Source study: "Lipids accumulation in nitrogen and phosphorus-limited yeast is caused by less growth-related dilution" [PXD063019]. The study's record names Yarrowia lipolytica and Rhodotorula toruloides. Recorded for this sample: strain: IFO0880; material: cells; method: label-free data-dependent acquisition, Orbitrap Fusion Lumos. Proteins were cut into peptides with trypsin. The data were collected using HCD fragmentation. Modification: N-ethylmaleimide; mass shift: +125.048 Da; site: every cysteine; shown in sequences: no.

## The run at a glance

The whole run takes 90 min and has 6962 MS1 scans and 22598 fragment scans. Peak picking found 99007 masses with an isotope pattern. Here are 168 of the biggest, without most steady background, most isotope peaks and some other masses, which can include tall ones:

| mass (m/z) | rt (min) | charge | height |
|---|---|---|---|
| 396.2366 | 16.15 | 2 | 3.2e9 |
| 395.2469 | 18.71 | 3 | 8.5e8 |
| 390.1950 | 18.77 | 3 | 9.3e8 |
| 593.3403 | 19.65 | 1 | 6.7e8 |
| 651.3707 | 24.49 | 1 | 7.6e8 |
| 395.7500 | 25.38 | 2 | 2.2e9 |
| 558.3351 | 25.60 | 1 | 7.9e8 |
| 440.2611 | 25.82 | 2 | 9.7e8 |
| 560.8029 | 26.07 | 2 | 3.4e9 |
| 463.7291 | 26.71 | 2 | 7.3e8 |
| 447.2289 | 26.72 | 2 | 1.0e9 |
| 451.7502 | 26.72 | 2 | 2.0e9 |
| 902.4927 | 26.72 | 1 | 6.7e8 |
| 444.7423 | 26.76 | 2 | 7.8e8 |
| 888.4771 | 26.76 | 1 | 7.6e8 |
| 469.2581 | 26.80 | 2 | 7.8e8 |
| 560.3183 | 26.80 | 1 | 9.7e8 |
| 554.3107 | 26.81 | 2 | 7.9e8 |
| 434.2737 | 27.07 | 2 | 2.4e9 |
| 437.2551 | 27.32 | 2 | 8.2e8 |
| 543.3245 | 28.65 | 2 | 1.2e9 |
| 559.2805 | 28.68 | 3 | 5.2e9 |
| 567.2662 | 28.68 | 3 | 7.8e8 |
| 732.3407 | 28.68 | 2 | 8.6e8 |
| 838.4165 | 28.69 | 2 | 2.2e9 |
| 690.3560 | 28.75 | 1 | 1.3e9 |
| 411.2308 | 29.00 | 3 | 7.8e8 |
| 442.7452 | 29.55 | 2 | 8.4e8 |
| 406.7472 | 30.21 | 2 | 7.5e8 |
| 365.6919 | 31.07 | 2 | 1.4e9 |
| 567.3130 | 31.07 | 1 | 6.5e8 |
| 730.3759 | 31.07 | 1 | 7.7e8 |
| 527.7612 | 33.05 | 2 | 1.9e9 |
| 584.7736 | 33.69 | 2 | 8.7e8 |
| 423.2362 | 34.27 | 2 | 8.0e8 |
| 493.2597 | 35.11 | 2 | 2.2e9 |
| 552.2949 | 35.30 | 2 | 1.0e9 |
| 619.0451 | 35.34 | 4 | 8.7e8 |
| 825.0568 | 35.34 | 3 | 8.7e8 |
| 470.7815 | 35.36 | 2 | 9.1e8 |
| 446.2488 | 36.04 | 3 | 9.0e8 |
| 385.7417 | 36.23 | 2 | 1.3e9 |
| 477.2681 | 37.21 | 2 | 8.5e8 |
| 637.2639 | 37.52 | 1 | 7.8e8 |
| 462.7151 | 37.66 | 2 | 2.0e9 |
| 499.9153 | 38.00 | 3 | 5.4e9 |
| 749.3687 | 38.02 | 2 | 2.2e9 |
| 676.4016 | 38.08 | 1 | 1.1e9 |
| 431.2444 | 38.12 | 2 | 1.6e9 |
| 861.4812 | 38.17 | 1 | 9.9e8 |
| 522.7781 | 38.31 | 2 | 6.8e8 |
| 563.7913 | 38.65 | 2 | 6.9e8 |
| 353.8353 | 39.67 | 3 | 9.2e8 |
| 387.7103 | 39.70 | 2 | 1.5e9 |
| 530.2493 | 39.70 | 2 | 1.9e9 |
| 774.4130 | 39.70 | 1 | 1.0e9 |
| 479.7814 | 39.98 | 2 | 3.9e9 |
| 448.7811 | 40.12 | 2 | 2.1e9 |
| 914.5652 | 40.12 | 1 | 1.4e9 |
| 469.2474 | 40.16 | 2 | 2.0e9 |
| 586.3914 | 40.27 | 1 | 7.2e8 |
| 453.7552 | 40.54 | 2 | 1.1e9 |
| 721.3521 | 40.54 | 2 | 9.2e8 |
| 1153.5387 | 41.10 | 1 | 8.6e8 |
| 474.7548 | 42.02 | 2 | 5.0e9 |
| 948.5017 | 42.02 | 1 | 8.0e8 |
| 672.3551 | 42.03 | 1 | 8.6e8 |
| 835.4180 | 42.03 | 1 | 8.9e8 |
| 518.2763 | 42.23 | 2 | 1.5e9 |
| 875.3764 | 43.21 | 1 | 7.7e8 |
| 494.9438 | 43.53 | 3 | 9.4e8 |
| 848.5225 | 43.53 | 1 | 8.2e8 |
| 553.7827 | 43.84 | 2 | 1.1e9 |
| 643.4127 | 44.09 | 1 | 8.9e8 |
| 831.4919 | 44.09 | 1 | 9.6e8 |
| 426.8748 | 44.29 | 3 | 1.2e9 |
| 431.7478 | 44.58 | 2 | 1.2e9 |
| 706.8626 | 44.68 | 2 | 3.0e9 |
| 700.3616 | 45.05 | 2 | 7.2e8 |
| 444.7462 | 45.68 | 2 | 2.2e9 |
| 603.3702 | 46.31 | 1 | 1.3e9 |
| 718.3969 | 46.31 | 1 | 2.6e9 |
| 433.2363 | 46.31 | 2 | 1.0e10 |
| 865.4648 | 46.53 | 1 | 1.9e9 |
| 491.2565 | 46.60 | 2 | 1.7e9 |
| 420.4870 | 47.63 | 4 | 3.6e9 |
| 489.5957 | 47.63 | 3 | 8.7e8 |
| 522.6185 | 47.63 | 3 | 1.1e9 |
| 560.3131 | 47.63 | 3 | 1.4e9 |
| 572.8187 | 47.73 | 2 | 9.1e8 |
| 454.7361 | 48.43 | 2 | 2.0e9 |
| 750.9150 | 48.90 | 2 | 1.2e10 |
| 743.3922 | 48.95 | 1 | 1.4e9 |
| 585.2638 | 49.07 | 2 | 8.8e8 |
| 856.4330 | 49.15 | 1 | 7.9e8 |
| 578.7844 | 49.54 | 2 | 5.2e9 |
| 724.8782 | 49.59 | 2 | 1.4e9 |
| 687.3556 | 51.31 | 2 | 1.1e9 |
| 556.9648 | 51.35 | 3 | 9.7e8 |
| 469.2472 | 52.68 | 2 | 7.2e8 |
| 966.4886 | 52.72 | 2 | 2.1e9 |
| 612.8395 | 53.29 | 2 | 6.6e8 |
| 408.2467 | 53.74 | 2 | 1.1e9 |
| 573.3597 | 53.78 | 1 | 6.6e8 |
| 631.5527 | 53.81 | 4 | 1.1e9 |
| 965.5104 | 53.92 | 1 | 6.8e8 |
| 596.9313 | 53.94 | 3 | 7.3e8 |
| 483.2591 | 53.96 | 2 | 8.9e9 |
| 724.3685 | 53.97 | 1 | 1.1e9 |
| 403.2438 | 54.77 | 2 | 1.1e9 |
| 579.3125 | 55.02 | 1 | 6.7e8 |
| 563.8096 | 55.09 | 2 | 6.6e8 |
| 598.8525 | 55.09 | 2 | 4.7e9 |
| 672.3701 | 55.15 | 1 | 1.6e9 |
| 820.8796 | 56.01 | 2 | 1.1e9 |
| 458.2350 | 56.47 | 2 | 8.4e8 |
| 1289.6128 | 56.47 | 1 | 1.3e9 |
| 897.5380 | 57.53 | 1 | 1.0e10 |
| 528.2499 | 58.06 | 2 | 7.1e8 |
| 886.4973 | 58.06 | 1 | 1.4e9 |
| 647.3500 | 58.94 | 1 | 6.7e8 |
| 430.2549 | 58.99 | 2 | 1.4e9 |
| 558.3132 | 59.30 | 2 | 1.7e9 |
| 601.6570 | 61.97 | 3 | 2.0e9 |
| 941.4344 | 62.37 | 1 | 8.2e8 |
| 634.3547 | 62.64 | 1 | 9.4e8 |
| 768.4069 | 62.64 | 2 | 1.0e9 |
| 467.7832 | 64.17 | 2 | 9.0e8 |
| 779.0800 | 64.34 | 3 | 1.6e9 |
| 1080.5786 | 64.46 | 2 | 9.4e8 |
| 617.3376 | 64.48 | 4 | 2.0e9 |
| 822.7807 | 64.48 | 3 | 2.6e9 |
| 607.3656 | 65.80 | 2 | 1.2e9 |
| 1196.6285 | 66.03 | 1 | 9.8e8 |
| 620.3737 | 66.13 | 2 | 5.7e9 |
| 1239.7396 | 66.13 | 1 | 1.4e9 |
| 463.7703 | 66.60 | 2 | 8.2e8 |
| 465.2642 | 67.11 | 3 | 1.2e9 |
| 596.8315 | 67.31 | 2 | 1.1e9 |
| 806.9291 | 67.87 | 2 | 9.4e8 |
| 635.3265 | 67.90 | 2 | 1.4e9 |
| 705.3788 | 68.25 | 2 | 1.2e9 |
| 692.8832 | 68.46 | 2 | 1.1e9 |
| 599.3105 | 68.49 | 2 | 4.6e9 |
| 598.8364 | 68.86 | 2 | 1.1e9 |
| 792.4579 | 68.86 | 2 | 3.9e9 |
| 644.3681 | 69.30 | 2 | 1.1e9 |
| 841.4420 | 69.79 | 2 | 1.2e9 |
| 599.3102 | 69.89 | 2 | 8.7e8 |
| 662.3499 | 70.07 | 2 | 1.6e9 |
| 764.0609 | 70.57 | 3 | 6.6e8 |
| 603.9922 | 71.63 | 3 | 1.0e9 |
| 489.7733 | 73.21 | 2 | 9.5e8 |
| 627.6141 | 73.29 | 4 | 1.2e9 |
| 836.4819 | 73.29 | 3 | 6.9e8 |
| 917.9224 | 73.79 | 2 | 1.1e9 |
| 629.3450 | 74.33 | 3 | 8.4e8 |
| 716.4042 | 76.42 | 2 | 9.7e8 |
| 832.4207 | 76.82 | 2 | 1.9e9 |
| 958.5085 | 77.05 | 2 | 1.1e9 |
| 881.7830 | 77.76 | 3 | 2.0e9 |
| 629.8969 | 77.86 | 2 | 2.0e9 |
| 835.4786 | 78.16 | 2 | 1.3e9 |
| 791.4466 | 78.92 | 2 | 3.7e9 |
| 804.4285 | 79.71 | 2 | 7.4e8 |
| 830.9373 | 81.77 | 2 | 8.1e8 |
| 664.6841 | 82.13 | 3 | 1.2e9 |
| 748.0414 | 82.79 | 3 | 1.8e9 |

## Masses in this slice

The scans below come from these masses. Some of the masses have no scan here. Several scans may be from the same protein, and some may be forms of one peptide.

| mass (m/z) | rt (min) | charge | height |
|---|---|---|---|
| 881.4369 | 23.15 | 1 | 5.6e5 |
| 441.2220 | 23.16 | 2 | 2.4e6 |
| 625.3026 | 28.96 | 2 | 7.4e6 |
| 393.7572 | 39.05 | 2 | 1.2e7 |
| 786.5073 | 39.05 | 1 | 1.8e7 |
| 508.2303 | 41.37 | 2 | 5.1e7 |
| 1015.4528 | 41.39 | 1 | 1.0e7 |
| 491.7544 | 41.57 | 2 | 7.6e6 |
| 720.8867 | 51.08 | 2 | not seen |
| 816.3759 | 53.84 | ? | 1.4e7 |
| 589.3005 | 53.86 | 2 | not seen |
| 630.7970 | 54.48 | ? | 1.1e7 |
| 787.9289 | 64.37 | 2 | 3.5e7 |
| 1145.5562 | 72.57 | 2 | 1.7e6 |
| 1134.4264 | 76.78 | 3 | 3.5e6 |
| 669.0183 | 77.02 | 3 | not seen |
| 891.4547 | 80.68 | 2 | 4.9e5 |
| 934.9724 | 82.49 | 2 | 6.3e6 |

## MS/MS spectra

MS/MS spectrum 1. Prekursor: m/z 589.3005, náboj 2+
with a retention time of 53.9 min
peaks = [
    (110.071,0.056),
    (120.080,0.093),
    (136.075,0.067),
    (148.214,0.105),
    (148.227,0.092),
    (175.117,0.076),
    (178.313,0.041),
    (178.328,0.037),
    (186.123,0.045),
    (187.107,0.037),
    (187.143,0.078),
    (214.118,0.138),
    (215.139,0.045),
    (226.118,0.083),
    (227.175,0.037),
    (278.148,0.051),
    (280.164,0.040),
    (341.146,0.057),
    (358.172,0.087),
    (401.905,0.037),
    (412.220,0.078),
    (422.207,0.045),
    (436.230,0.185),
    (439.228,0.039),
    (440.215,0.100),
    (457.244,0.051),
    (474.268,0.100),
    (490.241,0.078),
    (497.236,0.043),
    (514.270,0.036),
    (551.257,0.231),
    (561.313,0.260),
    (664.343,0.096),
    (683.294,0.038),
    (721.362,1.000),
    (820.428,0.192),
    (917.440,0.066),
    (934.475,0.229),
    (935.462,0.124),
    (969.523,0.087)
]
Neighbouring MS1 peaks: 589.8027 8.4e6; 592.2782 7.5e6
Possible sequences:
1. GSVNVGIN(+0.98)GFGR: 0.99
From: Glyceraldehyde-3-phosphate dehydrogenase (Rt10032_c15g5469, A0A511KM39)
Peaks accounted for:
721.362,y7
551.257,y5
934.475,y9
820.428,y8
436.230,y4
214.118,int(VN)
440.215,b5-NH3
664.343,y6
120.080,imm F
358.172,b4
226.118,b3-H2O
175.117,y1
917.440,y9-NH3
341.146,b4-NH3
457.244,b5
186.123,int(VN-CO)
497.236,b6-NH3
439.228,b5-H2O
187.107,int(SV)
514.270,b6

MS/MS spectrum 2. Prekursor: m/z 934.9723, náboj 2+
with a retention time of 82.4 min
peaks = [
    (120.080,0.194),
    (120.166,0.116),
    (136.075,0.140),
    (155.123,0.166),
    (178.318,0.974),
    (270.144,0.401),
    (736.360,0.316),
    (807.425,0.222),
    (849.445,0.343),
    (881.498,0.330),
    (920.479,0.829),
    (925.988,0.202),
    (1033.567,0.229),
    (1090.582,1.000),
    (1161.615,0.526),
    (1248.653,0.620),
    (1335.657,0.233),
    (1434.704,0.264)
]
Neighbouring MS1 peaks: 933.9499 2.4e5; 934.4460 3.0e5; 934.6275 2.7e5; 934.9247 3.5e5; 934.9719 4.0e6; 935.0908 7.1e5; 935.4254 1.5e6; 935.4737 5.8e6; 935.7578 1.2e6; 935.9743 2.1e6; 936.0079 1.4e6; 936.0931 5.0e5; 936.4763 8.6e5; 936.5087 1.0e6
Possible sequences:
1. SSIFDASAGIALNDNFVK: 0.90
From: Glyceraldehyde-3-phosphate dehydrogenase (Rt10032_c15g5469, A0A511KM39)
Peaks accounted for:
1090.582,y10
920.479,y8
1248.653,y12
1161.615,y11
270.144,b3-H2O
849.445,y7
736.360,y6
1434.704,y14
1033.567,y9
120.080,imm F

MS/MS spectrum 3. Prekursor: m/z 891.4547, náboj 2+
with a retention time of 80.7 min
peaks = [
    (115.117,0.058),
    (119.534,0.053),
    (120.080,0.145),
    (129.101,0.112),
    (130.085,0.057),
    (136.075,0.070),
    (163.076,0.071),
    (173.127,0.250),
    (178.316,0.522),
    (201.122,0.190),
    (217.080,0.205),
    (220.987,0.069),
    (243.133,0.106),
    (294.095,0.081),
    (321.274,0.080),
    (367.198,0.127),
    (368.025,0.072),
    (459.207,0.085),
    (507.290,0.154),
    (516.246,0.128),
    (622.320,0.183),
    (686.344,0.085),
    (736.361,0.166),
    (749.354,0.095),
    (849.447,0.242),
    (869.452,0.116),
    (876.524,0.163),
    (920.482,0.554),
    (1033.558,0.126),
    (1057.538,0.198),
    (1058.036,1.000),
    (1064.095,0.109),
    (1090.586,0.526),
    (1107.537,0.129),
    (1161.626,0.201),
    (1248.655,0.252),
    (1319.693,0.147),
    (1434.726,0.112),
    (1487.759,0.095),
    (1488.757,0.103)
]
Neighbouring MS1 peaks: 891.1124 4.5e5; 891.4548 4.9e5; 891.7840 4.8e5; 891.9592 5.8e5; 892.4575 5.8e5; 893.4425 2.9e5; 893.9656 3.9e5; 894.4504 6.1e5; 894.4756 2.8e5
Relative to scan 2, this peptide measures about 87.04 Da lighter. Shared peaks include that scan's y6, y7, y8, y9, y10, y11, y12 and y14.
Possible sequences:
1. SIFDASAGIALNDNFVK: 0.99
From: Glyceraldehyde-3-phosphate dehydrogenase (Rt10032_c15g5469, A0A511KM39)
Peaks accounted for:
920.482,y8
1090.586,y10
1248.655,y12
173.127,a2
849.447,y7
1161.626,y11
201.122,b2
622.320,y5
736.361,y6
507.290,y4
1319.693,y13
120.080,imm F
516.246,b5-H2O
1033.558,y9
129.101,y1-H2O
1434.726,y14
749.354,b8
130.085,y1-NH3

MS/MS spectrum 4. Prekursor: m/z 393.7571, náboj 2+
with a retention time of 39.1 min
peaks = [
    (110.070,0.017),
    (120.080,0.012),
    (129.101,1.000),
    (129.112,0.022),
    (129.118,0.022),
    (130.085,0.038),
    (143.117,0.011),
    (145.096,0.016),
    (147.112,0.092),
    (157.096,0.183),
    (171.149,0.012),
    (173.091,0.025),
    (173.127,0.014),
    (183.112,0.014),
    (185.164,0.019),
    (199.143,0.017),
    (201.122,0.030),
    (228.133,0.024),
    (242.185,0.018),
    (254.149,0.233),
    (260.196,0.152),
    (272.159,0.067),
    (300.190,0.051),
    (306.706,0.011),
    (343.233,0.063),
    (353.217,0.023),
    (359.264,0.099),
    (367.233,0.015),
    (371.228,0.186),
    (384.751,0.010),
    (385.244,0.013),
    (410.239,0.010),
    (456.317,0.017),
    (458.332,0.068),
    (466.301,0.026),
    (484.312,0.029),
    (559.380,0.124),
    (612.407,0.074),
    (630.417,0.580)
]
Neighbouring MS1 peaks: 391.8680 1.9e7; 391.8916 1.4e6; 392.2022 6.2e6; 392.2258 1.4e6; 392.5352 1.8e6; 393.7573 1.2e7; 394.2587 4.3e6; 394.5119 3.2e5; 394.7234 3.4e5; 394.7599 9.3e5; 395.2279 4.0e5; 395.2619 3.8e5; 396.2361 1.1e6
Possible sequences:
1. GVATVVIK: 0.95
From: Pantoate--beta-alanine ligase (FGENESH: predicted gene_13.33, A0A0K3CNT1)
Peaks accounted for:
129.101,a2
630.417,y6
254.149,int(VAT-H2O)
371.228,int(VATV)
157.096,b2
260.196,y2
559.380,y5
359.264,y3
147.112,y1
612.407,y6-H2O
458.332,y4
272.159,int(VAT)
300.190,int(TVV)
130.085,y1-NH3
201.122,int(TV)
173.091,int(AT)
228.133,b3
242.185,y2-H2O
199.143,int(VV)
145.096,int(AT-CO)
183.112,int(TV-H2O)
173.127,int(TV-CO)
385.244,precursor-NH3 2+
171.149,int(VV-CO)
306.706,y6-H2O 2+
384.751,precursor-H2O 2+
410.239,b5-H2O

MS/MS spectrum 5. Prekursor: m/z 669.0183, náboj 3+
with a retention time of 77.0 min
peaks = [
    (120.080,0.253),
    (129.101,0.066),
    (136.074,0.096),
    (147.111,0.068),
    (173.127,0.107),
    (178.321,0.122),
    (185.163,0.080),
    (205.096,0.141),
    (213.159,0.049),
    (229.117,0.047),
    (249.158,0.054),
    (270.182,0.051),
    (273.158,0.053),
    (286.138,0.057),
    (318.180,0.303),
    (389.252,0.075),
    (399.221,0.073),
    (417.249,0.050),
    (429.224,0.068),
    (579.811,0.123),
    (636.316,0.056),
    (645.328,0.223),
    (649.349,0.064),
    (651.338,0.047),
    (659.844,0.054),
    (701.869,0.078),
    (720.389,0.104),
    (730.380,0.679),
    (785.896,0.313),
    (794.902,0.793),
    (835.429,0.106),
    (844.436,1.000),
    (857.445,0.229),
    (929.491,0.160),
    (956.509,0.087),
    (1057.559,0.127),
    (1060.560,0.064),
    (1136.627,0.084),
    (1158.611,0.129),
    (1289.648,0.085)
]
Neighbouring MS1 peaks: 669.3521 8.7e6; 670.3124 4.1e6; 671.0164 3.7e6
Possible sequences:
1. FGIVEGLMTTVHATTATQK: 0.99
From: Glyceraldehyde-3-phosphate dehydrogenase (Rt10032_c15g5469, A0A511KM39)
Peaks accounted for:
844.436,y16 2+
794.902,y15 2+
730.380,y14 2+
785.896,y15-H2O 2+
318.180,b3
120.080,imm F
857.445,y8
645.328,y12 2+
929.491,y18 2+
205.096,b2
1158.611,y11
1057.559,y10
579.811,y11 2+
835.429,y16-H2O 2+
720.389,y7
956.509,y9
1289.648,y12
185.163,int(IV-CO)
701.869,y13 2+
389.252,a4
399.221,int(GIVE)
147.111,y1
429.224,y8 2+
129.101,y1-H2O
649.349,y6
286.138,int(VEG)
636.316,y12-H2O 2+
270.182,int(GIV)
417.249,b4
213.159,int(IV)
229.117,int(VE)

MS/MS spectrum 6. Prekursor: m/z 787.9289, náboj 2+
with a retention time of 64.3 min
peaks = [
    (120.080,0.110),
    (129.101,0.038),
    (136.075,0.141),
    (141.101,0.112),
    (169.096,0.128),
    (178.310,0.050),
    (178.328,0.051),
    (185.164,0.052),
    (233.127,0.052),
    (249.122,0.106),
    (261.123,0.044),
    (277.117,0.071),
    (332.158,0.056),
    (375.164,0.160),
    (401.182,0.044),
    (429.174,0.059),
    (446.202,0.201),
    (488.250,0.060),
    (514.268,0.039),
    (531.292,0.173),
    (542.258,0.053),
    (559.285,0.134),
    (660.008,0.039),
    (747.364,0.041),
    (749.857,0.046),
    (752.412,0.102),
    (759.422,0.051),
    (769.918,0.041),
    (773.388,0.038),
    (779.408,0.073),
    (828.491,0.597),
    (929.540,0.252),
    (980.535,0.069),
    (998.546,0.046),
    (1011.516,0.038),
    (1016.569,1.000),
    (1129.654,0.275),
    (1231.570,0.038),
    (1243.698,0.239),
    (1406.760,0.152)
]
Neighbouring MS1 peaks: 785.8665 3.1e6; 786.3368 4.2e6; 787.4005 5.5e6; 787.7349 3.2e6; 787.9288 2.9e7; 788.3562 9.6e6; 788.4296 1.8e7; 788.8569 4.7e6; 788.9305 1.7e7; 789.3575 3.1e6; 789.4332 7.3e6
Possible sequences:
1. APYNISTPTASLALR: 0.99
From: histidinol-phosphate transaminase (FGENESH: predicted gene_3.420, A0A0K3CB42)
Peaks accounted for:
1016.569,y10
828.491,y8
1129.654,y11
929.540,y9
1243.698,y12
446.202,b4
531.292,a5
375.164,int(PYN)
1406.760,y13
136.075,imm Y
559.285,b5
169.096,b2
141.101,a2
752.412,y14 2+
779.408,precursor-NH3 2+
488.250,int(PYNI)
429.174,b4-NH3
332.158,b3
542.258,b5-NH3
233.127,int(PY-CO)
261.123,int(PY)
747.364,b7

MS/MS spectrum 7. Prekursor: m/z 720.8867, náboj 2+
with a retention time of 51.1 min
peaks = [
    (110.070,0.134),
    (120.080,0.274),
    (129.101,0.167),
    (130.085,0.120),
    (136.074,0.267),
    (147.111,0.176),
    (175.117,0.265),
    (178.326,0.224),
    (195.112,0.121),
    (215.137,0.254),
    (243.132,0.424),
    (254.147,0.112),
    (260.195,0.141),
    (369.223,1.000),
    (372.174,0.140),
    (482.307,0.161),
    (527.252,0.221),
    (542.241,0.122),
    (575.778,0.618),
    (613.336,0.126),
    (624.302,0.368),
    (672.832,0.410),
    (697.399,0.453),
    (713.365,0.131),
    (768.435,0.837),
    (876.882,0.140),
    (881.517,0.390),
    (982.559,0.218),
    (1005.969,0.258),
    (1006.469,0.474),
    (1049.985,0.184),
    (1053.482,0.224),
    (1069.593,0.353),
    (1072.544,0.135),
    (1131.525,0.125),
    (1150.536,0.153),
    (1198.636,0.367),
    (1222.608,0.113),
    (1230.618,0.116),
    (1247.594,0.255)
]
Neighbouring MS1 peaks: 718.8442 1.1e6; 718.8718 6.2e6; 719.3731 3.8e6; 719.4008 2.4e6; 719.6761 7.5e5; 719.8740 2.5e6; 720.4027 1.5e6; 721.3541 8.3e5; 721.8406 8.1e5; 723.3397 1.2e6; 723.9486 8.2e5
Possible sequences:
1. LEESTIASQLPPR: 0.99
From: BY PROTMAP: gi|472583394|gb|EMS21037.1| DASH complex, subunit Spc34 [Rhodosporidium toruloides NP11] gi|647401729|emb|CDR48084.1| RHTO0S16e00936g1_1 [Rhodosporidium toruloides] (FGENESH: predicted gene_2.289, A0A0K3C6G2)
Peaks accounted for:
369.223,y3
768.435,y7
697.399,y6
243.132,b2
881.517,y8
1198.636,y11
1069.593,y10
175.117,y1
215.137,a2
982.559,y9
482.307,y4
372.174,b3
1072.544,b10
542.241,b5-H2O
195.112,int(PP)

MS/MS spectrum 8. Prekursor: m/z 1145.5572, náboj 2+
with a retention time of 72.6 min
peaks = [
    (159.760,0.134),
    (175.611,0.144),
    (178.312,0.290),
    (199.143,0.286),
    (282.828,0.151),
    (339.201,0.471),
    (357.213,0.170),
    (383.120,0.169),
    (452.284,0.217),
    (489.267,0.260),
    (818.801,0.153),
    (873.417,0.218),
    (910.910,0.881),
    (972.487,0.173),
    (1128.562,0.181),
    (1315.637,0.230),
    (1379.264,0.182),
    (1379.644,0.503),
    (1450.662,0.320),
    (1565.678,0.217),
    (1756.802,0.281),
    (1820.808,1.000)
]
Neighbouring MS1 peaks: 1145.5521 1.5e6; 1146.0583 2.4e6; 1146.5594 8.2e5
Possible sequences:
1. VVISAPSADAPM(+15.99)YVCGVNLDK: 0.90
From: Glyceraldehyde-3-phosphate dehydrogenase (Rt10032_c15g5469, A0A511KM39)
Peaks accounted for:
1820.808,y16
910.910,y16 2+
1379.644,y11
1450.662,y12
199.143,b2
489.267,y4
1315.637,y11-CH4SO
873.417,y7
1565.678,y13
452.284,b5-H2O
972.487,y8
357.213,y3-H2O

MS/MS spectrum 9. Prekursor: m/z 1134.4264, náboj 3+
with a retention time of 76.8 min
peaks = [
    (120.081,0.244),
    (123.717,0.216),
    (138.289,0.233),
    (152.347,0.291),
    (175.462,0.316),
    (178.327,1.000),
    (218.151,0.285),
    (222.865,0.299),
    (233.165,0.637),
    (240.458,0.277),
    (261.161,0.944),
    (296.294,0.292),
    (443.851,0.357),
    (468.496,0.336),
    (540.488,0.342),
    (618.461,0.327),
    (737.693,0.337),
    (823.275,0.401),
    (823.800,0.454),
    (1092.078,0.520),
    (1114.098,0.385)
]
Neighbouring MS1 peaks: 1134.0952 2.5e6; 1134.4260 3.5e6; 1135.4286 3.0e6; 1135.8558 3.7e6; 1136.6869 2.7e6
Possible sequences: no confident match

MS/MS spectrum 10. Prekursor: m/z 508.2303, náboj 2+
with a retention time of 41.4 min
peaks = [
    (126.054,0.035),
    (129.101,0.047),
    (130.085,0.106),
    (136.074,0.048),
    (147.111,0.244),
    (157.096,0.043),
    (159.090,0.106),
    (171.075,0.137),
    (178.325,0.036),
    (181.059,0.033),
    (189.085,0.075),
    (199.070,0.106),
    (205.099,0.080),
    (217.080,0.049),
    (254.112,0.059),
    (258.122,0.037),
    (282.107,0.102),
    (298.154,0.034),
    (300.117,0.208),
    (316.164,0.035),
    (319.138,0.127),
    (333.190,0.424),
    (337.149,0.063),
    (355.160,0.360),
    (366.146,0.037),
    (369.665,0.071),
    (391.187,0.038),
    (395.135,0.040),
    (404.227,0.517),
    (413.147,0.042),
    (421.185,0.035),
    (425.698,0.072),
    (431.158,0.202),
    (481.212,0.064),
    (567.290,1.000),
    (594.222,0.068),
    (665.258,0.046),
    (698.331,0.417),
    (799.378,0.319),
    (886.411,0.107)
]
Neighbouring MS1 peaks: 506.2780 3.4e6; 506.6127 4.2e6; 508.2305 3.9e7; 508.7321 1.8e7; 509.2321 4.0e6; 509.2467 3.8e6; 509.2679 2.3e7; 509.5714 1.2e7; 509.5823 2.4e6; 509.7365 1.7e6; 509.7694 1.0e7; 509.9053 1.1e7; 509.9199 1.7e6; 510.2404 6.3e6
Possible sequences:
1. ESTMYAWK: 0.99
From: BY PROTMAP: gi|342321546|gb|EGU13479.1| D-amino-acid oxidase [Rhodotorula glutinis ATCC 204091] (FGENESH: predicted gene_8.264, A0A0K3CHW6)
Peaks accounted for:
567.290,y4
404.227,y3
333.190,y2
698.331,y5
799.378,y6
147.111,y1
300.117,b3-H2O
431.158,b4-H2O
886.411,y7
130.085,y1-NH3
199.070,b2-H2O
159.090,imm W
189.085,a2
594.222,b5-H2O
217.080,b2
136.074,imm Y
129.101,y1-H2O
665.258,b6-H2O
391.187,y6-H2O 2+
258.122,int(AW)
366.146,int(MYA)
316.164,y2-NH3
421.185,int(YAW)

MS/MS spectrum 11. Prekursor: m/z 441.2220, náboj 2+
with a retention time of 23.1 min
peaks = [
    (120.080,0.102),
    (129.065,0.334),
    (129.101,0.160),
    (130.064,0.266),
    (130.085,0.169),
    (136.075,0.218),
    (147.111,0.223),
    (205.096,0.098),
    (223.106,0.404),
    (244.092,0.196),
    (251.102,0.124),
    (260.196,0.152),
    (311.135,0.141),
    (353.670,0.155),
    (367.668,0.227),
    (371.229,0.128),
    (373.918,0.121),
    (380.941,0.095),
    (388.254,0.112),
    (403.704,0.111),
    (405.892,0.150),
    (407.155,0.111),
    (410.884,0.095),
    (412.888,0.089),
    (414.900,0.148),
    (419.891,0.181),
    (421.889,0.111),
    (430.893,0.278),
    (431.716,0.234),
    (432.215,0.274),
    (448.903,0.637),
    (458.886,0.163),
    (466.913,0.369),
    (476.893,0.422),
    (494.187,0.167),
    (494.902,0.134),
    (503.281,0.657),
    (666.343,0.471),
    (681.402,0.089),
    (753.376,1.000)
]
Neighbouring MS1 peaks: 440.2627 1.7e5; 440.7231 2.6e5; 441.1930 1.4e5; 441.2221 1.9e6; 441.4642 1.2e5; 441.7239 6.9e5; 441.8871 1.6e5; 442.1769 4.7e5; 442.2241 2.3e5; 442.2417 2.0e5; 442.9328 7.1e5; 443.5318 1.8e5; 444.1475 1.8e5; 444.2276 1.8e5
Possible sequences:
1. GASYDQIK: 0.99
From: Glyceraldehyde-3-phosphate dehydrogenase (Rt10032_c15g5469, A0A511KM39)
Peaks accounted for:
753.376,y6
503.281,y4
666.343,y5
223.106,int(SY-CO)
129.065,b2
432.215,precursor-H2O 2+
147.111,y1
136.075,imm Y
244.092,int(DQ)
130.085,y1-NH3
494.187,b5
129.101,y1-H2O
260.196,y2
371.229,y3-NH3
251.102,int(SY)
388.254,y3
403.704,y7-H2O 2+
407.155,int(YDQ)

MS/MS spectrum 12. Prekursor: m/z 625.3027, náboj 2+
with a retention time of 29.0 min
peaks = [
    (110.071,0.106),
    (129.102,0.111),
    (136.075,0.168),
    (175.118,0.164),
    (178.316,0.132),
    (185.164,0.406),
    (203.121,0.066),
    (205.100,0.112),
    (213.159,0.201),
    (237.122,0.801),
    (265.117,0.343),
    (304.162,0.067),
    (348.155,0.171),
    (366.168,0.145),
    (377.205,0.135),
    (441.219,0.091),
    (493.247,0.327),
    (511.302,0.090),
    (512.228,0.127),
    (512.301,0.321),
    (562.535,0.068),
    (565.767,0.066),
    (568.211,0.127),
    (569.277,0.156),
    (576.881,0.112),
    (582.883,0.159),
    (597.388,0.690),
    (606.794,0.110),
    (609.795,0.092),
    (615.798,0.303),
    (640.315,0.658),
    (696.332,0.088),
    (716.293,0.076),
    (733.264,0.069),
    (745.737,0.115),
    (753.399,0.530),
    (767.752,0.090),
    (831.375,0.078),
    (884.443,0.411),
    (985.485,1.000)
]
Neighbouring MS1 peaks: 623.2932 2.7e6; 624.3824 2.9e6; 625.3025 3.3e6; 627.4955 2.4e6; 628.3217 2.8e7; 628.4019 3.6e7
Possible sequences:
1. TYTMLAQHER: 0.99
From: RHTO0S06e07712g1_1 (RHTO0S_06e07712g, A0A061AXG4)
Peaks accounted for:
985.485,y8
237.122,a2
640.315,y5
753.399,y6
884.443,y7
265.117,b2
493.247,y8 2+
348.155,b3-H2O
136.075,imm Y
175.118,y1
569.277,y4
366.168,b3
377.205,y6 2+
110.071,imm H
441.219,y3
304.162,y2
565.767,y9-H2O 2+

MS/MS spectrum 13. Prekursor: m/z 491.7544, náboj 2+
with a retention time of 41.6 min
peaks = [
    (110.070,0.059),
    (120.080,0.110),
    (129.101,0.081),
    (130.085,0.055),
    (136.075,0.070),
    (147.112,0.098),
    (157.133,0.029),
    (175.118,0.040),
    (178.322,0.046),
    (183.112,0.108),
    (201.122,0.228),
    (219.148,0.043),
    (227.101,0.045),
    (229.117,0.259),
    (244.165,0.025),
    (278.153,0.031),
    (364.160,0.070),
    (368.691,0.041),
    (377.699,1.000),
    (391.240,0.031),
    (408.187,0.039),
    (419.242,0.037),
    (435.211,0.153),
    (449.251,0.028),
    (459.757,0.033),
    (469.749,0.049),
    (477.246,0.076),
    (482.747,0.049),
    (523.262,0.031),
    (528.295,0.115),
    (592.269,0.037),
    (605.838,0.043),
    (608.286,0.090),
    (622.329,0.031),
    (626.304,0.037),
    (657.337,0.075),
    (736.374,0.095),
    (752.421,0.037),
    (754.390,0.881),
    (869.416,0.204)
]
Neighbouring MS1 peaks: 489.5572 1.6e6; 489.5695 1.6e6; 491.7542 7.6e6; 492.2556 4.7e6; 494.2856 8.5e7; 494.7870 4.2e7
Possible sequences:
1. IDPEHLMK: 0.99
From: LYR motif-containing protein Cup1-like N-terminal domain-containing protein (AAT19DRAFT_14053, A0A2T0AAK0)
Peaks accounted for:
377.699,y6 2+
754.390,y6
229.117,b2
201.122,a2
869.416,y7
435.211,y7 2+
528.295,y4
147.112,y1
736.374,y6-H2O
608.286,int(PEHLM)
129.101,y1-H2O
477.246,int(PEHL)
657.337,y5
364.160,int(PEH)
110.070,imm H
130.085,y1-NH3
482.747,precursor-H2O 2+
227.101,int(PE)
368.691,y6-H2O 2+
592.269,b5
391.240,y3
278.153,y2

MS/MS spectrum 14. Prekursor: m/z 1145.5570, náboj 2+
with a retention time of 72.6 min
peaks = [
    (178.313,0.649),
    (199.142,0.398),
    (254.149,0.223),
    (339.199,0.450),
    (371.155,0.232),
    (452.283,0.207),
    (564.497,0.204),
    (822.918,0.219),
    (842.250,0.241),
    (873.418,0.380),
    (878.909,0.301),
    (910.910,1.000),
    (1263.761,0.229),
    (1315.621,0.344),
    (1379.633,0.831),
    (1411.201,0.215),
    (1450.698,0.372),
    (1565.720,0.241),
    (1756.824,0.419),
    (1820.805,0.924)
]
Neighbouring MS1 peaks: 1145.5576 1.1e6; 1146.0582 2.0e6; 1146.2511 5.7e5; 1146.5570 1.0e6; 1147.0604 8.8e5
Same precursor as scan 8 and at about the same time. Shared peaks include scan 8's b2, y7, y11, y16 and y16 2+.
Possible sequences:
1. VVISAPSADAPM(+15.99)YVCGVNLDK: 0.90
From: Glyceraldehyde-3-phosphate dehydrogenase (Rt10032_c15g5469, A0A511KM39)
Peaks accounted for:
910.910,y16 2+
1820.805,y16
1379.633,y11
1756.824,y16-CH4SO
199.142,b2
873.418,y7
1450.698,y12
878.909,y16-CH4SO 2+
1565.720,y13
371.155,int(PSAD)
452.283,b5-H2O

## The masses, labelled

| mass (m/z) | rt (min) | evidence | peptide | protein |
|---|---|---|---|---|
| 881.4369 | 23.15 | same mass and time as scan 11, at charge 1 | GASYDQIK | Glyceraldehyde-3-phosphate dehydrogenase (A0A511KM39) |
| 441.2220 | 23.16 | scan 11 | GASYDQIK | Glyceraldehyde-3-phosphate dehydrogenase (A0A511KM39) |
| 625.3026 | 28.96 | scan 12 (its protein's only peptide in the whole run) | TYTMLAQHER | RHTO0S06e07712g1_1 (A0A061AXG4) (rests on one peptide) |
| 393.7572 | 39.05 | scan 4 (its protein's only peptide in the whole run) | GVATVVIK | Pantoate--beta-alanine ligase (A0A0K3CNT1) (rests on one peptide) |
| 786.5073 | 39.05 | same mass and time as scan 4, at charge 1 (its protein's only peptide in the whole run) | GVATVVIK | Pantoate--beta-alanine ligase (A0A0K3CNT1) (rests on one peptide) |
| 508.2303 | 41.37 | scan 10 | ESTMYAWK | BY PROTMAP: gi|342321546|gb|EGU13479.1| D-amino-acid oxidase [Rhodotorula glutinis ATCC 204091] (A0A0K3CHW6) |
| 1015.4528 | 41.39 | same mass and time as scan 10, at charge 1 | ESTMYAWK | BY PROTMAP: gi|342321546|gb|EGU13479.1| D-amino-acid oxidase [Rhodotorula glutinis ATCC 204091] (A0A0K3CHW6) |
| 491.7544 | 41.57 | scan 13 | IDPEHLMK | LYR motif-containing protein Cup1-like N-terminal domain-containing protein (A0A2T0AAK0) |
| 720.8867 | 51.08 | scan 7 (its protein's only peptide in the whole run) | LEESTIASQLPPR | BY PROTMAP: gi|472583394|gb|EMS21037.1| DASH complex, subunit Spc34 [Rhodosporidium toruloides NP11] gi|647401729|emb|CDR48084.1| RHTO0S16e00936g1_1 [Rhodosporidium toruloides] (A0A0K3C6G2) (rests on one peptide) |
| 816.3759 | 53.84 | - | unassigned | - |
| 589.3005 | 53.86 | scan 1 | GSVNVGIN(+0.98)GFGR | Glyceraldehyde-3-phosphate dehydrogenase (A0A511KM39) |
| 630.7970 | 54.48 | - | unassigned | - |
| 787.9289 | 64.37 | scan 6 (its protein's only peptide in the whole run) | APYNISTPTASLALR | histidinol-phosphate transaminase (A0A0K3CB42) (rests on one peptide) |
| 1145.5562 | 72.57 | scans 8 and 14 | VVISAPSADAPM(+15.99)YVCGVNLDK | Glyceraldehyde-3-phosphate dehydrogenase (A0A511KM39) |
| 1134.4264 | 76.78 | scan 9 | unassigned | - |
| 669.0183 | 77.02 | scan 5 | FGIVEGLMTTVHATTATQK | Glyceraldehyde-3-phosphate dehydrogenase (A0A511KM39) |
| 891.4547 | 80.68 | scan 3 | SIFDASAGIALNDNFVK | Glyceraldehyde-3-phosphate dehydrogenase (A0A511KM39) |
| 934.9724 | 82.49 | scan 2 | SSIFDASAGIALNDNFVK | Glyceraldehyde-3-phosphate dehydrogenase (A0A511KM39) |

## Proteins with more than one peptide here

- Scans 1, 2, 3, 5, 8, 11 and 14: 6 peptides of Glyceraldehyde-3-phosphate dehydrogenase (Rt10032_c15g5469, A0A511KM39). These scans cover residues 29-40, 146-166, 195-213, 279-286 and 319-336 of its 343 residues.